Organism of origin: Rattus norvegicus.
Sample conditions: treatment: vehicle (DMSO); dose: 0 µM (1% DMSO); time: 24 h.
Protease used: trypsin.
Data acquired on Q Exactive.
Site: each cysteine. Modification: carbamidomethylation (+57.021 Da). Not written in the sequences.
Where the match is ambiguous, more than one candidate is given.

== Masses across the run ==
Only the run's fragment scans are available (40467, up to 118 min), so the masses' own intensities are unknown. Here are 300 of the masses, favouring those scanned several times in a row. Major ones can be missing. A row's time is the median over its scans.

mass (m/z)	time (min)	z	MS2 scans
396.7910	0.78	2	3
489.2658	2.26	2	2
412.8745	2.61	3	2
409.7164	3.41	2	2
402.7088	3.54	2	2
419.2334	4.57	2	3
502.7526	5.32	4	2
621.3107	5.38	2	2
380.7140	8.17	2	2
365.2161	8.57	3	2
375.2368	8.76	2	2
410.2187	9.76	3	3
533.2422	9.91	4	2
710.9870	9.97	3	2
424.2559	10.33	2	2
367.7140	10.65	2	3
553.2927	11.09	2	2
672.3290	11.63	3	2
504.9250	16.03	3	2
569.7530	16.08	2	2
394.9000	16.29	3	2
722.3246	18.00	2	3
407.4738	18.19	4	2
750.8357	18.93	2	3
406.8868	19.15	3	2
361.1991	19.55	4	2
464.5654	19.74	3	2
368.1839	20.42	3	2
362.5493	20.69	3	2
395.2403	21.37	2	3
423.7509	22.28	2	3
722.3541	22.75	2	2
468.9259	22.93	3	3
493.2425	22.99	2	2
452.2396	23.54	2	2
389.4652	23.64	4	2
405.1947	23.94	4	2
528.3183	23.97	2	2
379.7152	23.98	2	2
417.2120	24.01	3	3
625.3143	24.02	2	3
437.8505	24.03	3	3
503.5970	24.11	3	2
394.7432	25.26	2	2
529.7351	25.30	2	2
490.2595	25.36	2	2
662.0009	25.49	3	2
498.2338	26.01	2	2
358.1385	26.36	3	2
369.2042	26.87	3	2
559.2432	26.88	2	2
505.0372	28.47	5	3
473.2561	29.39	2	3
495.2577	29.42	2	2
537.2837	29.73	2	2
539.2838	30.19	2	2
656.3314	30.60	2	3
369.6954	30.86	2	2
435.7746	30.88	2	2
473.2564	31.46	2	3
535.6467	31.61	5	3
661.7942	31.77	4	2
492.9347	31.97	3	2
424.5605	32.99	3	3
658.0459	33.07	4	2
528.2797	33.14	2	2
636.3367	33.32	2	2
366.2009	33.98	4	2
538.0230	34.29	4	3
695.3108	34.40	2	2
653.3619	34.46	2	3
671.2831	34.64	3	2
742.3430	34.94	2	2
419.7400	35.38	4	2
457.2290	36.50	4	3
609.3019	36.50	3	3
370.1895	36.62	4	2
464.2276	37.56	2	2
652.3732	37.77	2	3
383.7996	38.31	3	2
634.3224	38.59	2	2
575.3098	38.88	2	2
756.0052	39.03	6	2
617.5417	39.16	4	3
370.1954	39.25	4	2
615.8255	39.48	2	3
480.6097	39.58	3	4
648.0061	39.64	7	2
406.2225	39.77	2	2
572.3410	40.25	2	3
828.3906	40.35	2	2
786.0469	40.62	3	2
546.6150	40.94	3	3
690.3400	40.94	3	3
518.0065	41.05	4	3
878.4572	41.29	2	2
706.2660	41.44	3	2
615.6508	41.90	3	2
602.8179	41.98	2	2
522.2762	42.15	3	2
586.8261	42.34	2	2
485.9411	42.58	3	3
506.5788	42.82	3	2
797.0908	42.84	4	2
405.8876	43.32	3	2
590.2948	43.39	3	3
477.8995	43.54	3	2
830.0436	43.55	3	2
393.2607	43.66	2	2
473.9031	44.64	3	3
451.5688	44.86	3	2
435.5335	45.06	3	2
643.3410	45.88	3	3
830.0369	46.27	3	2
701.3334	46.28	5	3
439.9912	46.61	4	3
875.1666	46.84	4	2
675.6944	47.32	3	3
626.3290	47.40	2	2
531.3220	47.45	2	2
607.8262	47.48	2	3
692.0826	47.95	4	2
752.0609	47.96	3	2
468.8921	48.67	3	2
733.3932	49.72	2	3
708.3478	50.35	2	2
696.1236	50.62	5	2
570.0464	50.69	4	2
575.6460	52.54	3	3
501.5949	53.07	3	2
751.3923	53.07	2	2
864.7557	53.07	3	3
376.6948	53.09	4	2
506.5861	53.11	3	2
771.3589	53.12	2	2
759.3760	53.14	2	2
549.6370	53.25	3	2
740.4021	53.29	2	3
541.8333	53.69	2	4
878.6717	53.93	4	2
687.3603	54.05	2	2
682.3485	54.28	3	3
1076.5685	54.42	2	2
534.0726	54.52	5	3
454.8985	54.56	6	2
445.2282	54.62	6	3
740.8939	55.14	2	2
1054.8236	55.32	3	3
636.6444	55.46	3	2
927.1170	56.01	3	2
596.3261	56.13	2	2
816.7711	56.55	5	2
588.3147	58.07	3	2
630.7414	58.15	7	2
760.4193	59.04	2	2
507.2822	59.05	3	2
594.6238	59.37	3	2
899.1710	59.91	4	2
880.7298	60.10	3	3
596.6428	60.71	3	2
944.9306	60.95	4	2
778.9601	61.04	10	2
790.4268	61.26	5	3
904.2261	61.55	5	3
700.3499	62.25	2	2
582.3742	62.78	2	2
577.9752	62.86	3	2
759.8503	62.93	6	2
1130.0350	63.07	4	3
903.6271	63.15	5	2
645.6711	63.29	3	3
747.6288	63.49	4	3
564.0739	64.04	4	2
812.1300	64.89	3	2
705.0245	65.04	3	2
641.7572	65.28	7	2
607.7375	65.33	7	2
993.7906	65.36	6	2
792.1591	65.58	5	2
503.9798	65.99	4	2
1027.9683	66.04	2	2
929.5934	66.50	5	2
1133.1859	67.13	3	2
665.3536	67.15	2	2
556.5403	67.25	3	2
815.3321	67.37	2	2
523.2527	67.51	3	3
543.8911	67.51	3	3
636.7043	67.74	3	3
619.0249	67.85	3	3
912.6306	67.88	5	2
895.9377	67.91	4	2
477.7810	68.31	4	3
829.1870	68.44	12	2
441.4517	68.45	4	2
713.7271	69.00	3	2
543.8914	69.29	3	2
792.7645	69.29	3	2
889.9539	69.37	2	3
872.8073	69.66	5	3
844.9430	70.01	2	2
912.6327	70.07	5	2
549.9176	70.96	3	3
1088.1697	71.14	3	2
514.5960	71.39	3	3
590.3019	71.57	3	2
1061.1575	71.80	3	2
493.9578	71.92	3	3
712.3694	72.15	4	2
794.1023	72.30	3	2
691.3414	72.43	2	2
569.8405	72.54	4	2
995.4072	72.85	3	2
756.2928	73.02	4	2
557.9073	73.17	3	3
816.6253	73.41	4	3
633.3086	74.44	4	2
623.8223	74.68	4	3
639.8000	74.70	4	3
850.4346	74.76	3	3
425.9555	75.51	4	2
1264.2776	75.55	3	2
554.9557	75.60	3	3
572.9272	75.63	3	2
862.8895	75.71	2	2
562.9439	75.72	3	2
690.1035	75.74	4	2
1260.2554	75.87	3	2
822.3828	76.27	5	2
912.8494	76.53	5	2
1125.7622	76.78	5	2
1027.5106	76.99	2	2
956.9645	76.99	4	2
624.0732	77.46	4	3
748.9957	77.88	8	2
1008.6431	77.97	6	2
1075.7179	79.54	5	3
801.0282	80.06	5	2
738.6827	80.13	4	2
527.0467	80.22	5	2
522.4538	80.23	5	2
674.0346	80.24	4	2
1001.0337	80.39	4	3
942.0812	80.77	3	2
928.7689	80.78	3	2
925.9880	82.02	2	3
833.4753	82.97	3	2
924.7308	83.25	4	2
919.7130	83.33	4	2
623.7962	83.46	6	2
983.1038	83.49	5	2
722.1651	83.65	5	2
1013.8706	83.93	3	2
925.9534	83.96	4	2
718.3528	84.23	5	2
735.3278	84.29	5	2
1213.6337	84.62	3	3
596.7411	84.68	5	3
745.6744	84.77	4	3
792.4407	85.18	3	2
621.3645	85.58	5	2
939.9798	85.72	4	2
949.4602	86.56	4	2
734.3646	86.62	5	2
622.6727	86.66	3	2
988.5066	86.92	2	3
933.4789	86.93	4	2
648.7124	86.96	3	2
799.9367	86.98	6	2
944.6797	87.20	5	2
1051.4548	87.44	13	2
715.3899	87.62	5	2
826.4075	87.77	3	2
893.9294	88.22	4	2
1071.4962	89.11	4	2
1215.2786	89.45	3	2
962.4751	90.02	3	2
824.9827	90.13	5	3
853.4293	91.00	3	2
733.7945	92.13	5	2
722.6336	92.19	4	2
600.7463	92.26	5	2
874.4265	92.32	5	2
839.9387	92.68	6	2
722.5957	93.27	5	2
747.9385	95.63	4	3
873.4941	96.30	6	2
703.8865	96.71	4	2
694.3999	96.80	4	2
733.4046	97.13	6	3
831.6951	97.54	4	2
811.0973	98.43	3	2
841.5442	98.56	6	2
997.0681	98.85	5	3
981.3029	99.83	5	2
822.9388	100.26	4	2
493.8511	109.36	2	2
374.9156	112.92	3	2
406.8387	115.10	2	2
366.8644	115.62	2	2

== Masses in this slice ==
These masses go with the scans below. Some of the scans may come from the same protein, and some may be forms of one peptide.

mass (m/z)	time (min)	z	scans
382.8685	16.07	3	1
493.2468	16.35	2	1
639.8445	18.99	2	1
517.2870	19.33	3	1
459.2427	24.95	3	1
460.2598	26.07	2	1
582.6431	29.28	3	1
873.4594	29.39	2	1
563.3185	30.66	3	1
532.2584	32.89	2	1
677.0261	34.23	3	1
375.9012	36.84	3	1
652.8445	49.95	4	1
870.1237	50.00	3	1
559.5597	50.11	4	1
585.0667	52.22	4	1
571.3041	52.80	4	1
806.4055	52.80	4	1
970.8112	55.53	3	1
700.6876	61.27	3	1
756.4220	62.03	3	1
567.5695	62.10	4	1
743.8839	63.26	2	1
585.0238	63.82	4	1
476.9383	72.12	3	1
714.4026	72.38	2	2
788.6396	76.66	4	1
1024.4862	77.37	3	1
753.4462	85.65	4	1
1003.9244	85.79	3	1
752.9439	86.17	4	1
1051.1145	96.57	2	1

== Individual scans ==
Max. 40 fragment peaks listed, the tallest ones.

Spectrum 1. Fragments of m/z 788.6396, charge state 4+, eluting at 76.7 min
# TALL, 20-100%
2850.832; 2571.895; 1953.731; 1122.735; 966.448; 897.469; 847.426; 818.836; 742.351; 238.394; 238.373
Peptide: WFHCKDLGTQLAPIIQEFFHSEQYR selected as M+1 (uncertain, 60%)
Protein: 3-hydroxyanthranilate 3,4-dioxygenase (Haao, P46953), if the peptide is right
Labelled peaks: {"y11++": 742.351, "y13++": 847.426, "y7": 966.448}

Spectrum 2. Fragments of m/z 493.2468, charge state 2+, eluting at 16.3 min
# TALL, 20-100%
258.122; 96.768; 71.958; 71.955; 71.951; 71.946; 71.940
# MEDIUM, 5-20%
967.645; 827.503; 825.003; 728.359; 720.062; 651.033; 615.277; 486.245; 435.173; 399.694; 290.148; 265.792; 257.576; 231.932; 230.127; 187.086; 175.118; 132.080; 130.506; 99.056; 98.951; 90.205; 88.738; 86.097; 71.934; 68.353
Peptide: AWLESHSR (secure, 99%)
Protein: 3-hydroxyanthranilate 3,4-dioxygenase (Haao, P46953)
Labelled peaks: {"immonium L/I": 86.097, "y1": 175.118, "a2": 230.127, "b2": 258.122, "y4": 486.245, "y5": 615.277, "y6": 728.359}

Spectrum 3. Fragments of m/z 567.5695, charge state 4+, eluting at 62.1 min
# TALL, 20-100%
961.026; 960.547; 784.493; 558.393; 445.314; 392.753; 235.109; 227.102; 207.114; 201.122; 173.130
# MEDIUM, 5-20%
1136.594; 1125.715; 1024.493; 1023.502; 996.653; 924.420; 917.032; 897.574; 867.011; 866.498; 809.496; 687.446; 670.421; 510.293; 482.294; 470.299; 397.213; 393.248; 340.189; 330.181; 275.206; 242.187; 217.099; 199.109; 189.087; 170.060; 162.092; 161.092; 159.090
Peptide: FSISTDYSLKEVLPELGIKK (secure, 99%)
Protein: Serine protease inhibitor A3L (Serpina3l, P05544)
Labelled peaks: {"internal-ST-CO": 161.092, "internal-SI-CO": 173.130, "internal-ST": 189.087, "internal-PE-CO": 199.109, "internal-SI": 201.122, "a2": 207.114, "b2-H2O": 217.099, "internal-PE": 227.102, "b2": 235.109, "internal-LK": 242.187, "y2": 275.206, "b3-H2O": 330.181, "internal-LPE": 340.189, "y7++": 392.753, "internal-PELG": 397.213, "y4": 445.314, "internal-LKEV": 470.299, "internal-PELGI": 510.293, "y5": 558.393, "y6-NH3": 670.421, "y6": 687.446, "y7": 784.493, "y15++": 866.498, "y8": 897.574, "y16++": 917.032, "y17++": 960.547, "y9": 996.653}

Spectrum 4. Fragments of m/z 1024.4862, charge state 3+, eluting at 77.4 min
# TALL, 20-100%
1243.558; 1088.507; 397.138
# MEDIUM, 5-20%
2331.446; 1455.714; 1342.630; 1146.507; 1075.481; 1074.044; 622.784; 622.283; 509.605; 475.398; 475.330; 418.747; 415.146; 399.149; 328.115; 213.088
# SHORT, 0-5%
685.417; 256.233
Peptide: VTMGGQCVALAPDDSLLVPAGFSYMWER selected as M+1 (uncertain, 60%)
Protein: 3-hydroxyanthranilate 3,4-dioxygenase (Haao, P46953), if the peptide is right
Labelled peaks: {"internal-PD": 213.088, "internal-PDD": 328.115, "internal-APDD": 399.149, "internal-PDDS": 415.146, "y10++": 622.283, "y10++ 13C": 622.784, "y9": 1146.507, "y10": 1243.558, "y11": 1342.630, "y12": 1455.714}

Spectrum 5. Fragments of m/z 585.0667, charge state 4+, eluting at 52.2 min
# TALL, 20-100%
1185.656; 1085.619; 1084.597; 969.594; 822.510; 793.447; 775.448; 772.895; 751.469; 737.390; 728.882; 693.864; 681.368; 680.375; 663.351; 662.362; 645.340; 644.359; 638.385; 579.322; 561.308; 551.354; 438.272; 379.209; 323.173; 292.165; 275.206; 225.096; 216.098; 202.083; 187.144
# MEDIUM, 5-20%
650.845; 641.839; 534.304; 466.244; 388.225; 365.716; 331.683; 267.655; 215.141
Peptide: QLHSLTLASSNTDFALSLYKK (secure, 99%)
Protein: Serine protease inhibitor A3L (Serpina3l, P05544)
Labelled peaks: {"internal-LT-CO": 187.144, "internal-SN": 202.083, "internal-LT": 215.141, "internal-NT": 216.098, "internal-HS": 225.096, "y2": 275.206, "internal-YK": 292.165, "b6-H2O++": 331.683, "b3": 379.209, "b7-H2O++": 388.225, "y3": 438.272, "b4": 466.244, "y4": 551.354, "b5-H2O": 561.308, "b5": 579.322, "y5": 638.385, "y11-NH3++": 641.839, "b6-H2O": 662.362, "b6-NH3": 663.351, "b6": 680.375, "y12++": 693.864, "y13-NH3++": 728.882, "y13++": 737.390, "y6": 751.469, "y14++": 772.895, "b7-H2O": 775.448, "b7": 793.447, "y7": 822.510, "y8": 969.594, "y9": 1084.597, "y10": 1185.656}

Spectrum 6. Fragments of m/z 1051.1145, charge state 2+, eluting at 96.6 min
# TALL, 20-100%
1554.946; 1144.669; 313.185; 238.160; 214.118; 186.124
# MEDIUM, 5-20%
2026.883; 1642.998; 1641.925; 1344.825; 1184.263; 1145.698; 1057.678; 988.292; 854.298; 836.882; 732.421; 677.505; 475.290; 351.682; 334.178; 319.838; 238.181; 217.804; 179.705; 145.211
Peptide: NVVFSPLSISAALTILSLGAK (probable, 90%)
Protein: Serine protease inhibitor A3L (Serpina3l, P05544)
Labelled peaks: {"a2": 186.124, "b2": 214.118, "b3": 313.185, "internal-VFS": 334.178, "y5": 475.290, "y11": 1057.678, "y14": 1344.825, "y16": 1554.946}

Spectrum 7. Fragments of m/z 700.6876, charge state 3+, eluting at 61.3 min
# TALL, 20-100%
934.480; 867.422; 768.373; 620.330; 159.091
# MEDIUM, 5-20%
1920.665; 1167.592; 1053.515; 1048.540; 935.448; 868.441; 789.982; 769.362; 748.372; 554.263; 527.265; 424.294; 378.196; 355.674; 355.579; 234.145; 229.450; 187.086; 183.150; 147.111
Peptide: GPRQDVDVWLWQLEGSSK (secure, 99%)
Protein: 3-hydroxyanthranilate 3,4-dioxygenase (Haao, P46953)
Labelled peaks: {"y1": 147.111, "immonium W": 159.091, "y2": 234.145, "y4": 378.196, "b9++": 527.265, "b5": 554.263, "y6": 620.330, "y7": 748.372, "b7": 768.373, "b8": 867.422, "y8": 934.480, "b9": 1053.515}

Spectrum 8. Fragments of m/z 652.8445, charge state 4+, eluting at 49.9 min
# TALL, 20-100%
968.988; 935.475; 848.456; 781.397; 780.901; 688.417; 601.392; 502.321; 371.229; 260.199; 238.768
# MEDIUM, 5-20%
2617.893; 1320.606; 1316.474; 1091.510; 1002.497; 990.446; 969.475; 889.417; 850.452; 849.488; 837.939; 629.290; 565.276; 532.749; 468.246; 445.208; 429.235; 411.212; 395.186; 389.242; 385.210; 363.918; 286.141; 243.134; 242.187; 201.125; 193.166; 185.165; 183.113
Peptide: IKEVTTPYVRDEELSCSVLELK (uncertain, 50%); IKDLTTPYVRDEELSCSVLELK (uncertain, 50%)
Protein: Serine protease inhibitor A3L (Serpina3l, P05544) (or a close relative), if the peptide is right
Labelled peaks for the first candidate: {"internal-VT-H2O": 183.113, "internal-VT": 201.125, "b2": 242.187, "internal-EL": 243.134, "y2": 260.199, "b3": 371.229, "y3": 389.242, "internal-SVLE": 429.235, "y8++": 468.246, "y4": 502.321, "y5": 601.392, "y6": 688.417, "b13++": 780.901, "b13++ 13C": 781.397, "y7": 848.456, "y8": 935.475, "y16++": 968.988}

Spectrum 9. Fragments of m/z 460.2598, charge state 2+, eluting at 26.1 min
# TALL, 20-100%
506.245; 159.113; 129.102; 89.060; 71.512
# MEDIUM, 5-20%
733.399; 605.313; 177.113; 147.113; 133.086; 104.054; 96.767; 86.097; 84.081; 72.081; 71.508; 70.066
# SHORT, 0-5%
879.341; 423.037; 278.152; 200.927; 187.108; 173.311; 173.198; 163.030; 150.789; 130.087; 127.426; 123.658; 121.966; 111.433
Peptide: SVKVPMMK (secure, 99%)
Protein: Serine protease inhibitor A3L (Serpina3l, P05544) (or a close relative)
Labelled peaks: {"immonium P": 70.066, "immonium V": 72.081, "immonium K-NH3": 84.081, "immonium M": 104.054, "y1-H2O": 129.102, "y1-NH3": 130.087, "y1": 147.113, "a2": 159.113, "b2": 187.108, "y2": 278.152, "y4": 506.245, "y5": 605.313, "y6": 733.399}

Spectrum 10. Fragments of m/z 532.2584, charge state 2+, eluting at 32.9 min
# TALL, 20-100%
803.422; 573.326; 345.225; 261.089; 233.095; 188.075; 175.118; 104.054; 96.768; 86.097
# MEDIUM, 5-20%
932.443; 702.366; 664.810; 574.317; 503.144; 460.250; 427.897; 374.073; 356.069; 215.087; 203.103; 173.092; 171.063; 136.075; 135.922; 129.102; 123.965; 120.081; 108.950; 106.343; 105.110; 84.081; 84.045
Peptide: METELDGLR (secure, 99%)
Protein: 3-hydroxyanthranilate 3,4-dioxygenase (Haao, P46953)
Labelled peaks: {"immonium E-H2O": 84.045, "immonium L/I": 86.097, "immonium M": 104.054, "y1": 175.118, "a2": 233.095, "b2": 261.089, "y3": 345.225, "y4": 460.250, "y7": 803.422}

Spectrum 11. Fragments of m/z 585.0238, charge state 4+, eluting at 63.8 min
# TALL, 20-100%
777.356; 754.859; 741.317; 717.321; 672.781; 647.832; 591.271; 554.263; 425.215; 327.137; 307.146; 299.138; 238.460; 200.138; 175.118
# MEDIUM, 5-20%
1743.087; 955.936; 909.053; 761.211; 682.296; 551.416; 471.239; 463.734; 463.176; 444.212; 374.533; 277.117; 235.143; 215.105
Peptide: YYVGDTEDVLFEKWFHCK selected as M+1 (probable, 90%)
Protein: 3-hydroxyanthranilate 3,4-dioxygenase (Haao, P46953)
Labelled peaks: {"internal-DV": 215.105, "a2": 299.138, "y2": 307.146, "b2": 327.137, "y3": 444.212, "y4": 591.271, "y9++": 647.832, "y11++": 754.859, "y5": 777.356, "y15++": 955.936}

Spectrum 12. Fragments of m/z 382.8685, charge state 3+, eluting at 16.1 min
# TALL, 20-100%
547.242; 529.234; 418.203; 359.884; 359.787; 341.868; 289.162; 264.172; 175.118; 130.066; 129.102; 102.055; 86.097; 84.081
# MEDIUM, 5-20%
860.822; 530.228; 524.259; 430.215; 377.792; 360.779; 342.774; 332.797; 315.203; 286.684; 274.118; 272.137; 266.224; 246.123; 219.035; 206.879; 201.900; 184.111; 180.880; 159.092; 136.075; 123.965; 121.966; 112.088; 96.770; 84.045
Peptide: VKSWVEENR (secure, 99%)
Protein: 3-hydroxyanthranilate 3,4-dioxygenase (Haao, P46953)
Labelled peaks: {"immonium E-H2O": 84.045, "immonium K-NH3": 84.081, "immonium E": 102.055, "immonium R-NH3": 112.088, "immonium W": 159.092, "y1": 175.118, "y2-NH3": 272.137, "y2": 289.162, "b3": 315.203, "y3": 418.203, "y8++": 524.259, "y4-H2O": 529.234, "y4-NH3": 530.228, "y4": 547.242}

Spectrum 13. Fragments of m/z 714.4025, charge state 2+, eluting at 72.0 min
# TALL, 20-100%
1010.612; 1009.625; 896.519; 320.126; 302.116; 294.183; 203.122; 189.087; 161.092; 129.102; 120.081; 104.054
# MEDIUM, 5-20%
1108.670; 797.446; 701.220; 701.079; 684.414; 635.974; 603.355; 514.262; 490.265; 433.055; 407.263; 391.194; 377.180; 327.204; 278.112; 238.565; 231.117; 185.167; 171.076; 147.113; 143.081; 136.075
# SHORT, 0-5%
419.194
Peptide: TSMVLVNYLLFK (secure, 99%)
Protein: Serine protease inhibitor A3L (Serpina3l, P05544) (or a close relative)
Labelled peaks: {"immonium M": 104.054, "immonium F": 120.081, "y1-H2O": 129.102, "immonium Y": 136.075, "y1": 147.113, "a2": 161.092, "b2-H2O": 171.076, "b2": 189.087, "internal-MV-CO": 203.122, "internal-MV": 231.117, "internal-NY": 278.112, "y2": 294.183, "b3-H2O": 302.116, "b3": 320.126, "internal-VNY": 377.180, "internal-NYL": 391.194, "y3": 407.263, "b4": 419.194, "internal-LVNY": 490.265, "b5-H2O": 514.262, "y6": 797.446, "y7": 896.519, "y9": 1108.670}

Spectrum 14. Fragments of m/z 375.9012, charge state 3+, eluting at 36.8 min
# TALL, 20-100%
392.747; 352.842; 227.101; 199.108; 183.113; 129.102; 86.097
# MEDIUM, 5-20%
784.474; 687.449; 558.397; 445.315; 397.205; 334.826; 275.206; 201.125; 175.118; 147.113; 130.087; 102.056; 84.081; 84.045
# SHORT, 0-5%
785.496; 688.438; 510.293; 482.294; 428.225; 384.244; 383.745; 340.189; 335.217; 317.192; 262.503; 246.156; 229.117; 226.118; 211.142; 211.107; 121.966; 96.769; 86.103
Compared with scan 3, the neutral mass is about 1141.57 Da lighter. Recurring here: scan 3's y2, y4, y5, y6 and y7++.
Peptide: EVLPELGIKK (secure, 99%)
Protein: Serine protease inhibitor A3L (Serpina3l, P05544) (or a close relative)
Labelled peaks: {"immonium E-H2O": 84.045, "immonium K-NH3": 84.081, "immonium L/I": 86.097, "a1": 102.056, "y1-H2O": 129.102, "y1-NH3": 130.087, "y1": 147.113, "internal-PE-CO": 199.108, "a2": 201.125, "b2-H2O": 211.107, "internal-LP": 211.142, "internal-PE": 227.101, "b2": 229.117, "y2": 275.206, "y6-H2O++": 335.217, "y7-H2O++": 383.745, "y7-NH3++": 384.244, "y7++": 392.747, "internal-PELG": 397.205, "y4": 445.315, "internal-PELGI": 510.293, "y5": 558.397, "y6": 687.449}

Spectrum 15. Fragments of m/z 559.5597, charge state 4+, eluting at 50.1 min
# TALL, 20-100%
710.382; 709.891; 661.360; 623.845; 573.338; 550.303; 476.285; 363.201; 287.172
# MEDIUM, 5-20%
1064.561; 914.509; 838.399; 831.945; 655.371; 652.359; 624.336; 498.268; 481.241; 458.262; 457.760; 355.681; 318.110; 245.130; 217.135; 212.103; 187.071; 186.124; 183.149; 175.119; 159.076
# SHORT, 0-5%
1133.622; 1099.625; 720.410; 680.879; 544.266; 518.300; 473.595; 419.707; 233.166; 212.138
Peptide: TGKPNPDQLLKEPPFPLSTR (secure, 99%)
Protein: 3-hydroxyanthranilate 3,4-dioxygenase (Haao, P46953)
Labelled peaks: {"b2": 159.076, "y1": 175.119, "internal-GK": 186.124, "internal-PN": 212.103, "internal-PF-CO": 217.135, "internal-PF": 245.130, "b3": 287.172, "b7++": 355.681, "y3": 363.201, "b8++": 419.707, "y8++": 457.760, "y8++ 13C": 458.262, "b13+++": 473.595, "y4": 476.285, "b5-NH3": 481.241, "b5": 498.268, "y5": 573.338, "b12-H2O++": 652.359, "b12++": 661.360, "b13++": 709.891, "y6": 720.410, "b15++": 831.945, "b8": 838.399, "y8": 914.509, "b10": 1064.561}

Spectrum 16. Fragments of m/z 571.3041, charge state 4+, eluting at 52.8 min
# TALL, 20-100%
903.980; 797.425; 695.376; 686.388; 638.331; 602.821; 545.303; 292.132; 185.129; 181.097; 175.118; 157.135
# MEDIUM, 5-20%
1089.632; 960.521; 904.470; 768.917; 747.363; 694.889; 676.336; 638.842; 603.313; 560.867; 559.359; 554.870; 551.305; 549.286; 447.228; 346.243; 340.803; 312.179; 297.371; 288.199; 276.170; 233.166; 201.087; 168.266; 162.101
Peptide: ALYQAEAFIADFKQPNEAKK (secure, 99%)
Protein: Serine protease inhibitor A3L (Serpina3l, P05544)
Labelled peaks: {"a2": 157.135, "b2": 185.129, "internal-AE": 201.087, "internal-FK": 276.170, "internal-YQ": 292.132, "y3": 346.243, "internal-FIAD": 447.228, "y9++": 545.303, "y10++": 602.821, "y11++": 638.331, "b6": 676.336, "y6": 686.388, "y12++": 694.889, "b7": 747.363, "y7-NH3": 797.425, "y16++": 903.980, "b16++": 904.470}

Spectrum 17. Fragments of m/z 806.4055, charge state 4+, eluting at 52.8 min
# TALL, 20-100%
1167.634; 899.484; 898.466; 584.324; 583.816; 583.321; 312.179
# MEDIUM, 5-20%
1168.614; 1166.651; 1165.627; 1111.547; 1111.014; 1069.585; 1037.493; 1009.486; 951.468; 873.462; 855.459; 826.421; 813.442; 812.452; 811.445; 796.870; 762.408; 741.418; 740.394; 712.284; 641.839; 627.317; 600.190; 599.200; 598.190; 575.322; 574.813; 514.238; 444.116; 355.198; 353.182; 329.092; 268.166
Peptide: ELQAGTSLSLFGDSYETQVIAHGQGSSKGPR selected as M+2 (uncertain, 60%)
Protein: 3-hydroxyanthranilate 3,4-dioxygenase (Haao, P46953), if the peptide is right
Labelled peaks: {"b3-H2O": 353.182, "y16++": 826.421, "y18++": 951.468, "y20++": 1037.493, "y21++": 1111.014}

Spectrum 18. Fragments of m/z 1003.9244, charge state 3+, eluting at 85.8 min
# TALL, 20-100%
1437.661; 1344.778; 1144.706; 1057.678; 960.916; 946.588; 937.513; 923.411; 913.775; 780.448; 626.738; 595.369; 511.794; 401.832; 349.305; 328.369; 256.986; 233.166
Peptide: LALRNPDKNVVFSPLSISAALTILSLGAK selected as M+1 (outside chance, 30%)
Protein: Serine protease inhibitor A3L (Serpina3l, P05544), if the peptide is right
Labelled peaks: {"b9++": 511.794, "b7": 780.448, "y11": 1057.678, "y12": 1144.706}

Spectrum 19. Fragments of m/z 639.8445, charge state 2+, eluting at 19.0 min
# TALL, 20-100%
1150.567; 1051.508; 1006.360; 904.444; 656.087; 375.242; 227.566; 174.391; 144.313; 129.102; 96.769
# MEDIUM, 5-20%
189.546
Peptide: KVFSQQADLSR (probable, 90%)
Protein: Serine protease inhibitor A3L (Serpina3l, P05544) (or a close relative)
Labelled peaks: {"b3": 375.242, "b8": 904.444, "y9": 1051.508, "y10": 1150.567}

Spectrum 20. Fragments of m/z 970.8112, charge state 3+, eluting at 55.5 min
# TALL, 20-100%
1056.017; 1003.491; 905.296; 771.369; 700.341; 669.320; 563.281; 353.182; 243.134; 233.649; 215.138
Peptide: ELQAGTSLSLFGDSYETQVIAHGQGSSK (uncertain, 60%)
Protein: 3-hydroxyanthranilate 3,4-dioxygenase (Haao, P46953), if the peptide is right
Labelled peaks: {"a2": 215.138, "b2": 243.134, "b3-H2O": 353.182, "y6": 563.281, "b7-H2O": 669.320, "y7": 700.341, "y8": 771.369, "y19-H2O++": 1003.491, "y20++": 1056.017}

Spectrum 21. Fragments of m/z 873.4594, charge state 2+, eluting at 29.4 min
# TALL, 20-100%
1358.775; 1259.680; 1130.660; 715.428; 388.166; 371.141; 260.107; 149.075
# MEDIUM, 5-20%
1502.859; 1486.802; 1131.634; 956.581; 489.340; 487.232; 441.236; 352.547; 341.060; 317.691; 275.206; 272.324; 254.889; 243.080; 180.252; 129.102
Peptide: MQQVESSLQPETLKK (secure, 99%)
Protein: Serine protease inhibitor A3L (Serpina3l, P05544) (or a close relative)
Labelled peaks: {"y1-H2O": 129.102, "b2-NH3": 243.080, "b2": 260.107, "y2": 275.206, "b3-NH3": 371.141, "b3": 388.166, "internal-PETL": 441.236, "b4": 487.232, "y4": 489.340, "y6": 715.428, "y8": 956.581, "y10": 1130.660, "y11": 1259.680, "y12": 1358.775, "y13": 1486.802}

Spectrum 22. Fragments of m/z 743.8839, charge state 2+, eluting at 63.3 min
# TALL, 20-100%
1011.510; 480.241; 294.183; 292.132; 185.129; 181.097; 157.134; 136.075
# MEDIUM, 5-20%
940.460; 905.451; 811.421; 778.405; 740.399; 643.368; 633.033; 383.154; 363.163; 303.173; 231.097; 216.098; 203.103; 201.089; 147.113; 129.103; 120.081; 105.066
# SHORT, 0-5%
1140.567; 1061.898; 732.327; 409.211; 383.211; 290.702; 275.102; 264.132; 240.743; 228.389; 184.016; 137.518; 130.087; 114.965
Peptide: ALYQAEAFIADFK (secure, 99%)
Protein: Serine protease inhibitor A3L (Serpina3l, P05544)
Labelled peaks: {"immonium F": 120.081, "y1-H2O": 129.103, "y1-NH3": 130.087, "immonium Y": 136.075, "y1": 147.113, "a2": 157.134, "b2": 185.129, "internal-YQ": 292.132, "y2": 294.183, "y3": 409.211, "y4": 480.241, "y6": 740.399, "y7": 811.421, "y8": 940.460, "y9": 1011.510}

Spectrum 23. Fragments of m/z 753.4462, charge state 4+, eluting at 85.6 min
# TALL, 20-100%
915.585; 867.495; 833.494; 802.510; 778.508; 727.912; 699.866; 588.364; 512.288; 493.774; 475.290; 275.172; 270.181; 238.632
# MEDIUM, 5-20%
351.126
Peptide: LALRNPDKNVVFSPLSISAALTILSLGAK selected as M+2 (uncertain, 60%)
Protein: Serine protease inhibitor A3L (Serpina3l, P05544), if the peptide is right
Labelled peaks: {"y3": 275.172, "y5": 475.290, "y6": 588.364, "b13++": 727.912, "y8": 802.510, "b16-H2O++": 867.495, "y9": 915.585}

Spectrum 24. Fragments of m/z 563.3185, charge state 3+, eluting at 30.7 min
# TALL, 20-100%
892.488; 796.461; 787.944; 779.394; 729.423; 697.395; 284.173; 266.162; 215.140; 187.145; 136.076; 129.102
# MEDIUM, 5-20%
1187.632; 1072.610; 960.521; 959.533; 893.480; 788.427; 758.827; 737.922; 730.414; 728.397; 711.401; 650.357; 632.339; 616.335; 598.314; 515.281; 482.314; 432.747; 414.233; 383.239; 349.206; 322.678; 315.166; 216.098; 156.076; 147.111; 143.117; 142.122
Peptide: ITGTKDLYVSQVVHK (secure, 99%)
Protein: Serine protease inhibitor A3L (Serpina3l, P05544) (or a close relative)
Labelled peaks: {"y1-H2O": 129.102, "immonium Y": 136.076, "y1": 147.111, "a2": 187.145, "b2": 215.140, "internal-SQ": 216.098, "y2-H2O": 266.162, "y2": 284.173, "internal-VSQ": 315.166, "y6++": 349.206, "y3": 383.239, "y4": 482.314, "b6-H2O": 598.314, "b6": 616.335, "y6": 697.395, "b7-H2O": 711.401, "y13-H2O++": 728.397, "b7": 729.423, "y14++": 787.944, "y7": 796.461, "b8": 892.488, "y8": 959.533, "y9": 1072.610, "y10": 1187.632}

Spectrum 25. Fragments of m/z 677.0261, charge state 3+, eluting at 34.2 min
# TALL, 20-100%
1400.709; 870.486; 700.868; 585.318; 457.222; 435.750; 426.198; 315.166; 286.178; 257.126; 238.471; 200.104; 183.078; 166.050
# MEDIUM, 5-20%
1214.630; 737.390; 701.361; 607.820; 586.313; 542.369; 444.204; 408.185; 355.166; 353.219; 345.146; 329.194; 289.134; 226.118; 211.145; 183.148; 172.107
Peptide: AQGSVALSVTQDPACKKPLG selected as M+2 (probable, 90%)
Protein: 3-hydroxyanthranilate 3,4-dioxygenase (Haao, P46953)
Labelled peaks: {"a2": 172.107, "b2-NH3": 183.078, "b2": 200.104, "internal-PL": 211.145, "b3": 257.126, "y3": 286.178, "internal-CK": 289.134, "internal-GSVA": 315.166, "internal-TQD": 345.146, "b5-NH3": 426.198, "y8++": 435.750, "internal-PACK": 457.222, "y5": 542.369, "internal-PACKK": 585.318, "y11++": 607.820, "y13++": 700.868, "y8": 870.486, "y11": 1214.630}

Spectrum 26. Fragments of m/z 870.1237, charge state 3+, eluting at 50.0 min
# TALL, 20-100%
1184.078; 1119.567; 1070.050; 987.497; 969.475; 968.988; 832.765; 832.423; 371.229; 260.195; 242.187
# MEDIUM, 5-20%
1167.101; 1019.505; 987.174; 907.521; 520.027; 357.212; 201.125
Peptide: IKEVTTPYVRDEELSCSVLELK (favoured, 65%); IKDLTTPYVRDEELSCSVLELK (outside chance, 25%)
Protein: Serine protease inhibitor A3L (Serpina3l, P05544) (or a close relative), if the peptide is right
Labelled peaks for the first candidate: {"internal-VT": 201.125, "b2": 242.187, "y2": 260.195, "internal-KEV": 357.212, "b3": 371.229, "y21+++": 832.423, "y21+++ 13C": 832.765, "y16++": 968.988, "y17++": 1019.505, "y18++": 1070.050, "y19++": 1119.567, "y20++": 1184.078}

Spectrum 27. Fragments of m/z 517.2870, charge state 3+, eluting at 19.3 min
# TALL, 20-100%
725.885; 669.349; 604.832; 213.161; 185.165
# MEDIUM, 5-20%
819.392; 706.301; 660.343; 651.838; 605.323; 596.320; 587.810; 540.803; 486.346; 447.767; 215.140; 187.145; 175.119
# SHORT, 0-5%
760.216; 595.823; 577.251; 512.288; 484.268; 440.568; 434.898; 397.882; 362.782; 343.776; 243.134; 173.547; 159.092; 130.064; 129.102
Peptide: VLEQGEHRDVVIR (secure, 99%)
Protein: 3-hydroxyanthranilate 3,4-dioxygenase (Haao, P46953)
Labelled peaks: {"y1": 175.119, "a2": 185.165, "b2": 213.161, "internal-LE-CO": 215.140, "internal-LE": 243.134, "y7++": 447.767, "y4": 486.346, "y8++": 512.288, "y9++": 540.803, "y10-H2O++": 595.823, "y10-NH3++": 596.320, "y10++": 604.832, "y11-H2O++": 660.343, "y11++": 669.349, "y12++": 725.885}

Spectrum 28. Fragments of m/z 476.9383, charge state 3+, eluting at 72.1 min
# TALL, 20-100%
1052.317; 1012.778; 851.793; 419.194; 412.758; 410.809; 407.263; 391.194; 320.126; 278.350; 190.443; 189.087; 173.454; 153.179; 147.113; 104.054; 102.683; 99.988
Peptide: TSMVLVNYLLFK selected as M+1 (probable, 85%)
Protein: Serine protease inhibitor A3L (Serpina3l, P05544) (or a close relative)
Labelled peaks: {"immonium M": 104.054, "y1": 147.113, "b2": 189.087, "b3": 320.126, "internal-NYL": 391.194, "y3": 407.263, "b4": 419.194}

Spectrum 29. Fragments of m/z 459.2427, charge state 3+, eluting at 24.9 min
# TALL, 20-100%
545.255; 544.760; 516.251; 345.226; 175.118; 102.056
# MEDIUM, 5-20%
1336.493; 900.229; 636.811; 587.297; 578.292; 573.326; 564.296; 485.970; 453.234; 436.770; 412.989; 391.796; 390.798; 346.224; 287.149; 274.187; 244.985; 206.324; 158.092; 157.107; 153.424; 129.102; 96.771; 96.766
Peptide: RRMETELDGLR (secure, 99%)
Protein: 3-hydroxyanthranilate 3,4-dioxygenase (Haao, P46953)
Labelled peaks: {"immonium E": 102.056, "b2++": 157.107, "y1-NH3": 158.092, "y1": 175.118, "b4++": 287.149, "y3": 345.226, "p-H2O+++": 453.234, "b8++": 516.251, "b9++": 544.760, "y5": 573.326}

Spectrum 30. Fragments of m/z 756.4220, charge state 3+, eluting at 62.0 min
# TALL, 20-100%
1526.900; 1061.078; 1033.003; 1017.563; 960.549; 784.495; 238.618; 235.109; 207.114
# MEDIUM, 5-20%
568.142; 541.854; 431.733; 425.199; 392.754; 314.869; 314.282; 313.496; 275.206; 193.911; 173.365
Same neutral mass as scan 3, in a different charge state and at about the same time. Shared peaks include that scan's b2, y2, y7, y7++ and y17++.
Peptide: FSISTDYSLKEVLPELGIKK (probable, 90%)
Protein: Serine protease inhibitor A3L (Serpina3l, P05544)
Labelled peaks: {"a2": 207.114, "b2": 235.109, "y2": 275.206, "y7++": 392.754, "y7": 784.495, "y17++": 960.549, "b19++": 1061.078}

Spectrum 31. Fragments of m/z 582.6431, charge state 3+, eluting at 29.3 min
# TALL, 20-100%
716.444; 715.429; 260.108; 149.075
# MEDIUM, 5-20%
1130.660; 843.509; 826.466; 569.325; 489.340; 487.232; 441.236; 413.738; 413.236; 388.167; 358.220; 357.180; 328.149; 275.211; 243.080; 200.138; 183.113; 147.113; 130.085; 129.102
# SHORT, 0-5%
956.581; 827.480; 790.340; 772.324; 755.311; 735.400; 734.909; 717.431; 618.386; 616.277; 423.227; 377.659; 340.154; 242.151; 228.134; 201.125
Same neutral mass as scan 21, in a different charge state and at about the same time. Shared peaks include scan 21's b2, b3, b4, y2, y4, y6, y8 and y10.
Peptide: MQQVESSLQPETLKK (secure, 99%)
Protein: Serine protease inhibitor A3L (Serpina3l, P05544) (or a close relative)
Labelled peaks: {"y1-H2O": 129.102, "y1-NH3": 130.085, "y1": 147.113, "internal-SL-H2O": 183.113, "internal-QV-CO": 200.138, "internal-SL": 201.125, "internal-QV": 228.134, "internal-LQ": 242.151, "b2-NH3": 243.080, "b2": 260.108, "y2": 275.211, "internal-PET": 328.149, "internal-QVE": 357.180, "y6++": 358.220, "b3": 388.167, "y7-NH3++": 413.738, "internal-PETL": 441.236, "b4": 487.232, "y4": 489.340, "b5": 616.277, "y5": 618.386, "y6": 715.429, "y13-H2O++": 734.909, "y13-NH3++": 735.400, "b7-H2O": 772.324, "b7": 790.340, "y7-NH3": 826.466, "y7": 843.509, "y8": 956.581, "y10": 1130.660}

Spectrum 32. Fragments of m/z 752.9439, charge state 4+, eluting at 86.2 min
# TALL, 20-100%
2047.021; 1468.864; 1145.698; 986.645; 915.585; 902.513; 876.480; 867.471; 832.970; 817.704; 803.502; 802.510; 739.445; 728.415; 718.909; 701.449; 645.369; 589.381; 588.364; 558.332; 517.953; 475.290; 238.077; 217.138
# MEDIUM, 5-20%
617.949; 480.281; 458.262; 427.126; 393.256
Peptide: LALRNPDKNVVFSPLSISAALTILSLGAK (probable, 90%)
Protein: Serine protease inhibitor A3L (Serpina3l, P05544)
Labelled peaks: {"y5-NH3": 458.262, "y5": 475.290, "b14+++": 517.953, "y6": 588.364, "y7": 701.449, "b13-H2O++": 718.909, "y8": 802.510, "b15++": 832.970, "b16-H2O++": 867.471, "b16++": 876.480, "y9": 915.585}

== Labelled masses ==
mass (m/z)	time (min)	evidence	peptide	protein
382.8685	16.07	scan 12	VKSWVEENR	Haao
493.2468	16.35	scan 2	AWLESHSR	Haao
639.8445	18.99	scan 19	KVFSQQADLSR	Serpina3l (or a close relative)
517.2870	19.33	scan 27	VLEQGEHRDVVIR	Haao
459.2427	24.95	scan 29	RRMETELDGLR	Haao
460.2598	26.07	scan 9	SVKVPMMK	Serpina3l (or a close relative)
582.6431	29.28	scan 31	MQQVESSLQPETLKK	Serpina3l (or a close relative)
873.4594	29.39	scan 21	MQQVESSLQPETLKK	Serpina3l (or a close relative)
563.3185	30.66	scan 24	ITGTKDLYVSQVVHK	Serpina3l (or a close relative)
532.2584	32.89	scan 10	METELDGLR	Haao
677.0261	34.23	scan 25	AQGSVALSVTQDPACKKPLG selected as M+2	Haao
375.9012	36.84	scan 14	EVLPELGIKK	Serpina3l (or a close relative)
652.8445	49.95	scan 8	IKEVTTPYVRDEELSCSVLELK (uncertain)	Serpina3l (or a close relative), if the peptide is right
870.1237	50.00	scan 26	IKEVTTPYVRDEELSCSVLELK (uncertain)	Serpina3l (or a close relative), if the peptide is right
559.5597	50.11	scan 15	TGKPNPDQLLKEPPFPLSTR	Haao
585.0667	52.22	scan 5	QLHSLTLASSNTDFALSLYKK	Serpina3l
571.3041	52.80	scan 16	ALYQAEAFIADFKQPNEAKK	Serpina3l
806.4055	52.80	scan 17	ELQAGTSLSLFGDSYETQVIAHGQGSSKGPR selected as M+2 (uncertain)	Haao, if the peptide is right
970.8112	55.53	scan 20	ELQAGTSLSLFGDSYETQVIAHGQGSSK (uncertain)	Haao, if the peptide is right
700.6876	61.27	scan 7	GPRQDVDVWLWQLEGSSK	Haao
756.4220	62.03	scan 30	FSISTDYSLKEVLPELGIKK	Serpina3l
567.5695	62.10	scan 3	FSISTDYSLKEVLPELGIKK	Serpina3l
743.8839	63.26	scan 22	ALYQAEAFIADFK	Serpina3l
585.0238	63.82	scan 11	YYVGDTEDVLFEKWFHCK selected as M+1	Haao
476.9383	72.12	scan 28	TSMVLVNYLLFK selected as M+1	Serpina3l (or a close relative)
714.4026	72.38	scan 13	TSMVLVNYLLFK	Serpina3l (or a close relative)
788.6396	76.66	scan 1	WFHCKDLGTQLAPIIQEFFHSEQYR selected as M+1 (uncertain)	Haao, if the peptide is right
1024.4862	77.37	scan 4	VTMGGQCVALAPDDSLLVPAGFSYMWER selected as M+1 (uncertain)	Haao, if the peptide is right
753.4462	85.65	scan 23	LALRNPDKNVVFSPLSISAALTILSLGAK selected as M+2 (uncertain)	Serpina3l, if the peptide is right
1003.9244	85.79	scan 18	LALRNPDKNVVFSPLSISAALTILSLGAK selected as M+1 (only a guess)	Serpina3l, if the peptide is right
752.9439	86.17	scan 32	LALRNPDKNVVFSPLSISAALTILSLGAK	Serpina3l
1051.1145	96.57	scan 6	NVVFSPLSISAALTILSLGAK	Serpina3l

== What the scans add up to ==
- Scans 2, 7, 10, 11, 12, 15, 25, 27 and 29: 9 peptides of 3-hydroxyanthranilate 3,4-dioxygenase (Haao, P46953). These scans cover residues 7-15, 66-78, 107-135, 156-175, 185-192, 221-238 and 267-286 of its 286 residues. Scans 1, 4, 17 and 20 may belong here too.
- Scans 3, 5, 6, 9, 13, 14, 16, 19, 21, 22, 24, 28, 30, 31 and 32: 12 peptides of Serine protease inhibitor A3L (Serpina3l, P05544). These scans cover residues 39-88, 155-174, 199-210, 234-241, 280-294 and 312-356 of its 413 residues. 6 of the peptides could also come from a close relative. Scans 8, 18, 23 and 26 may belong here too.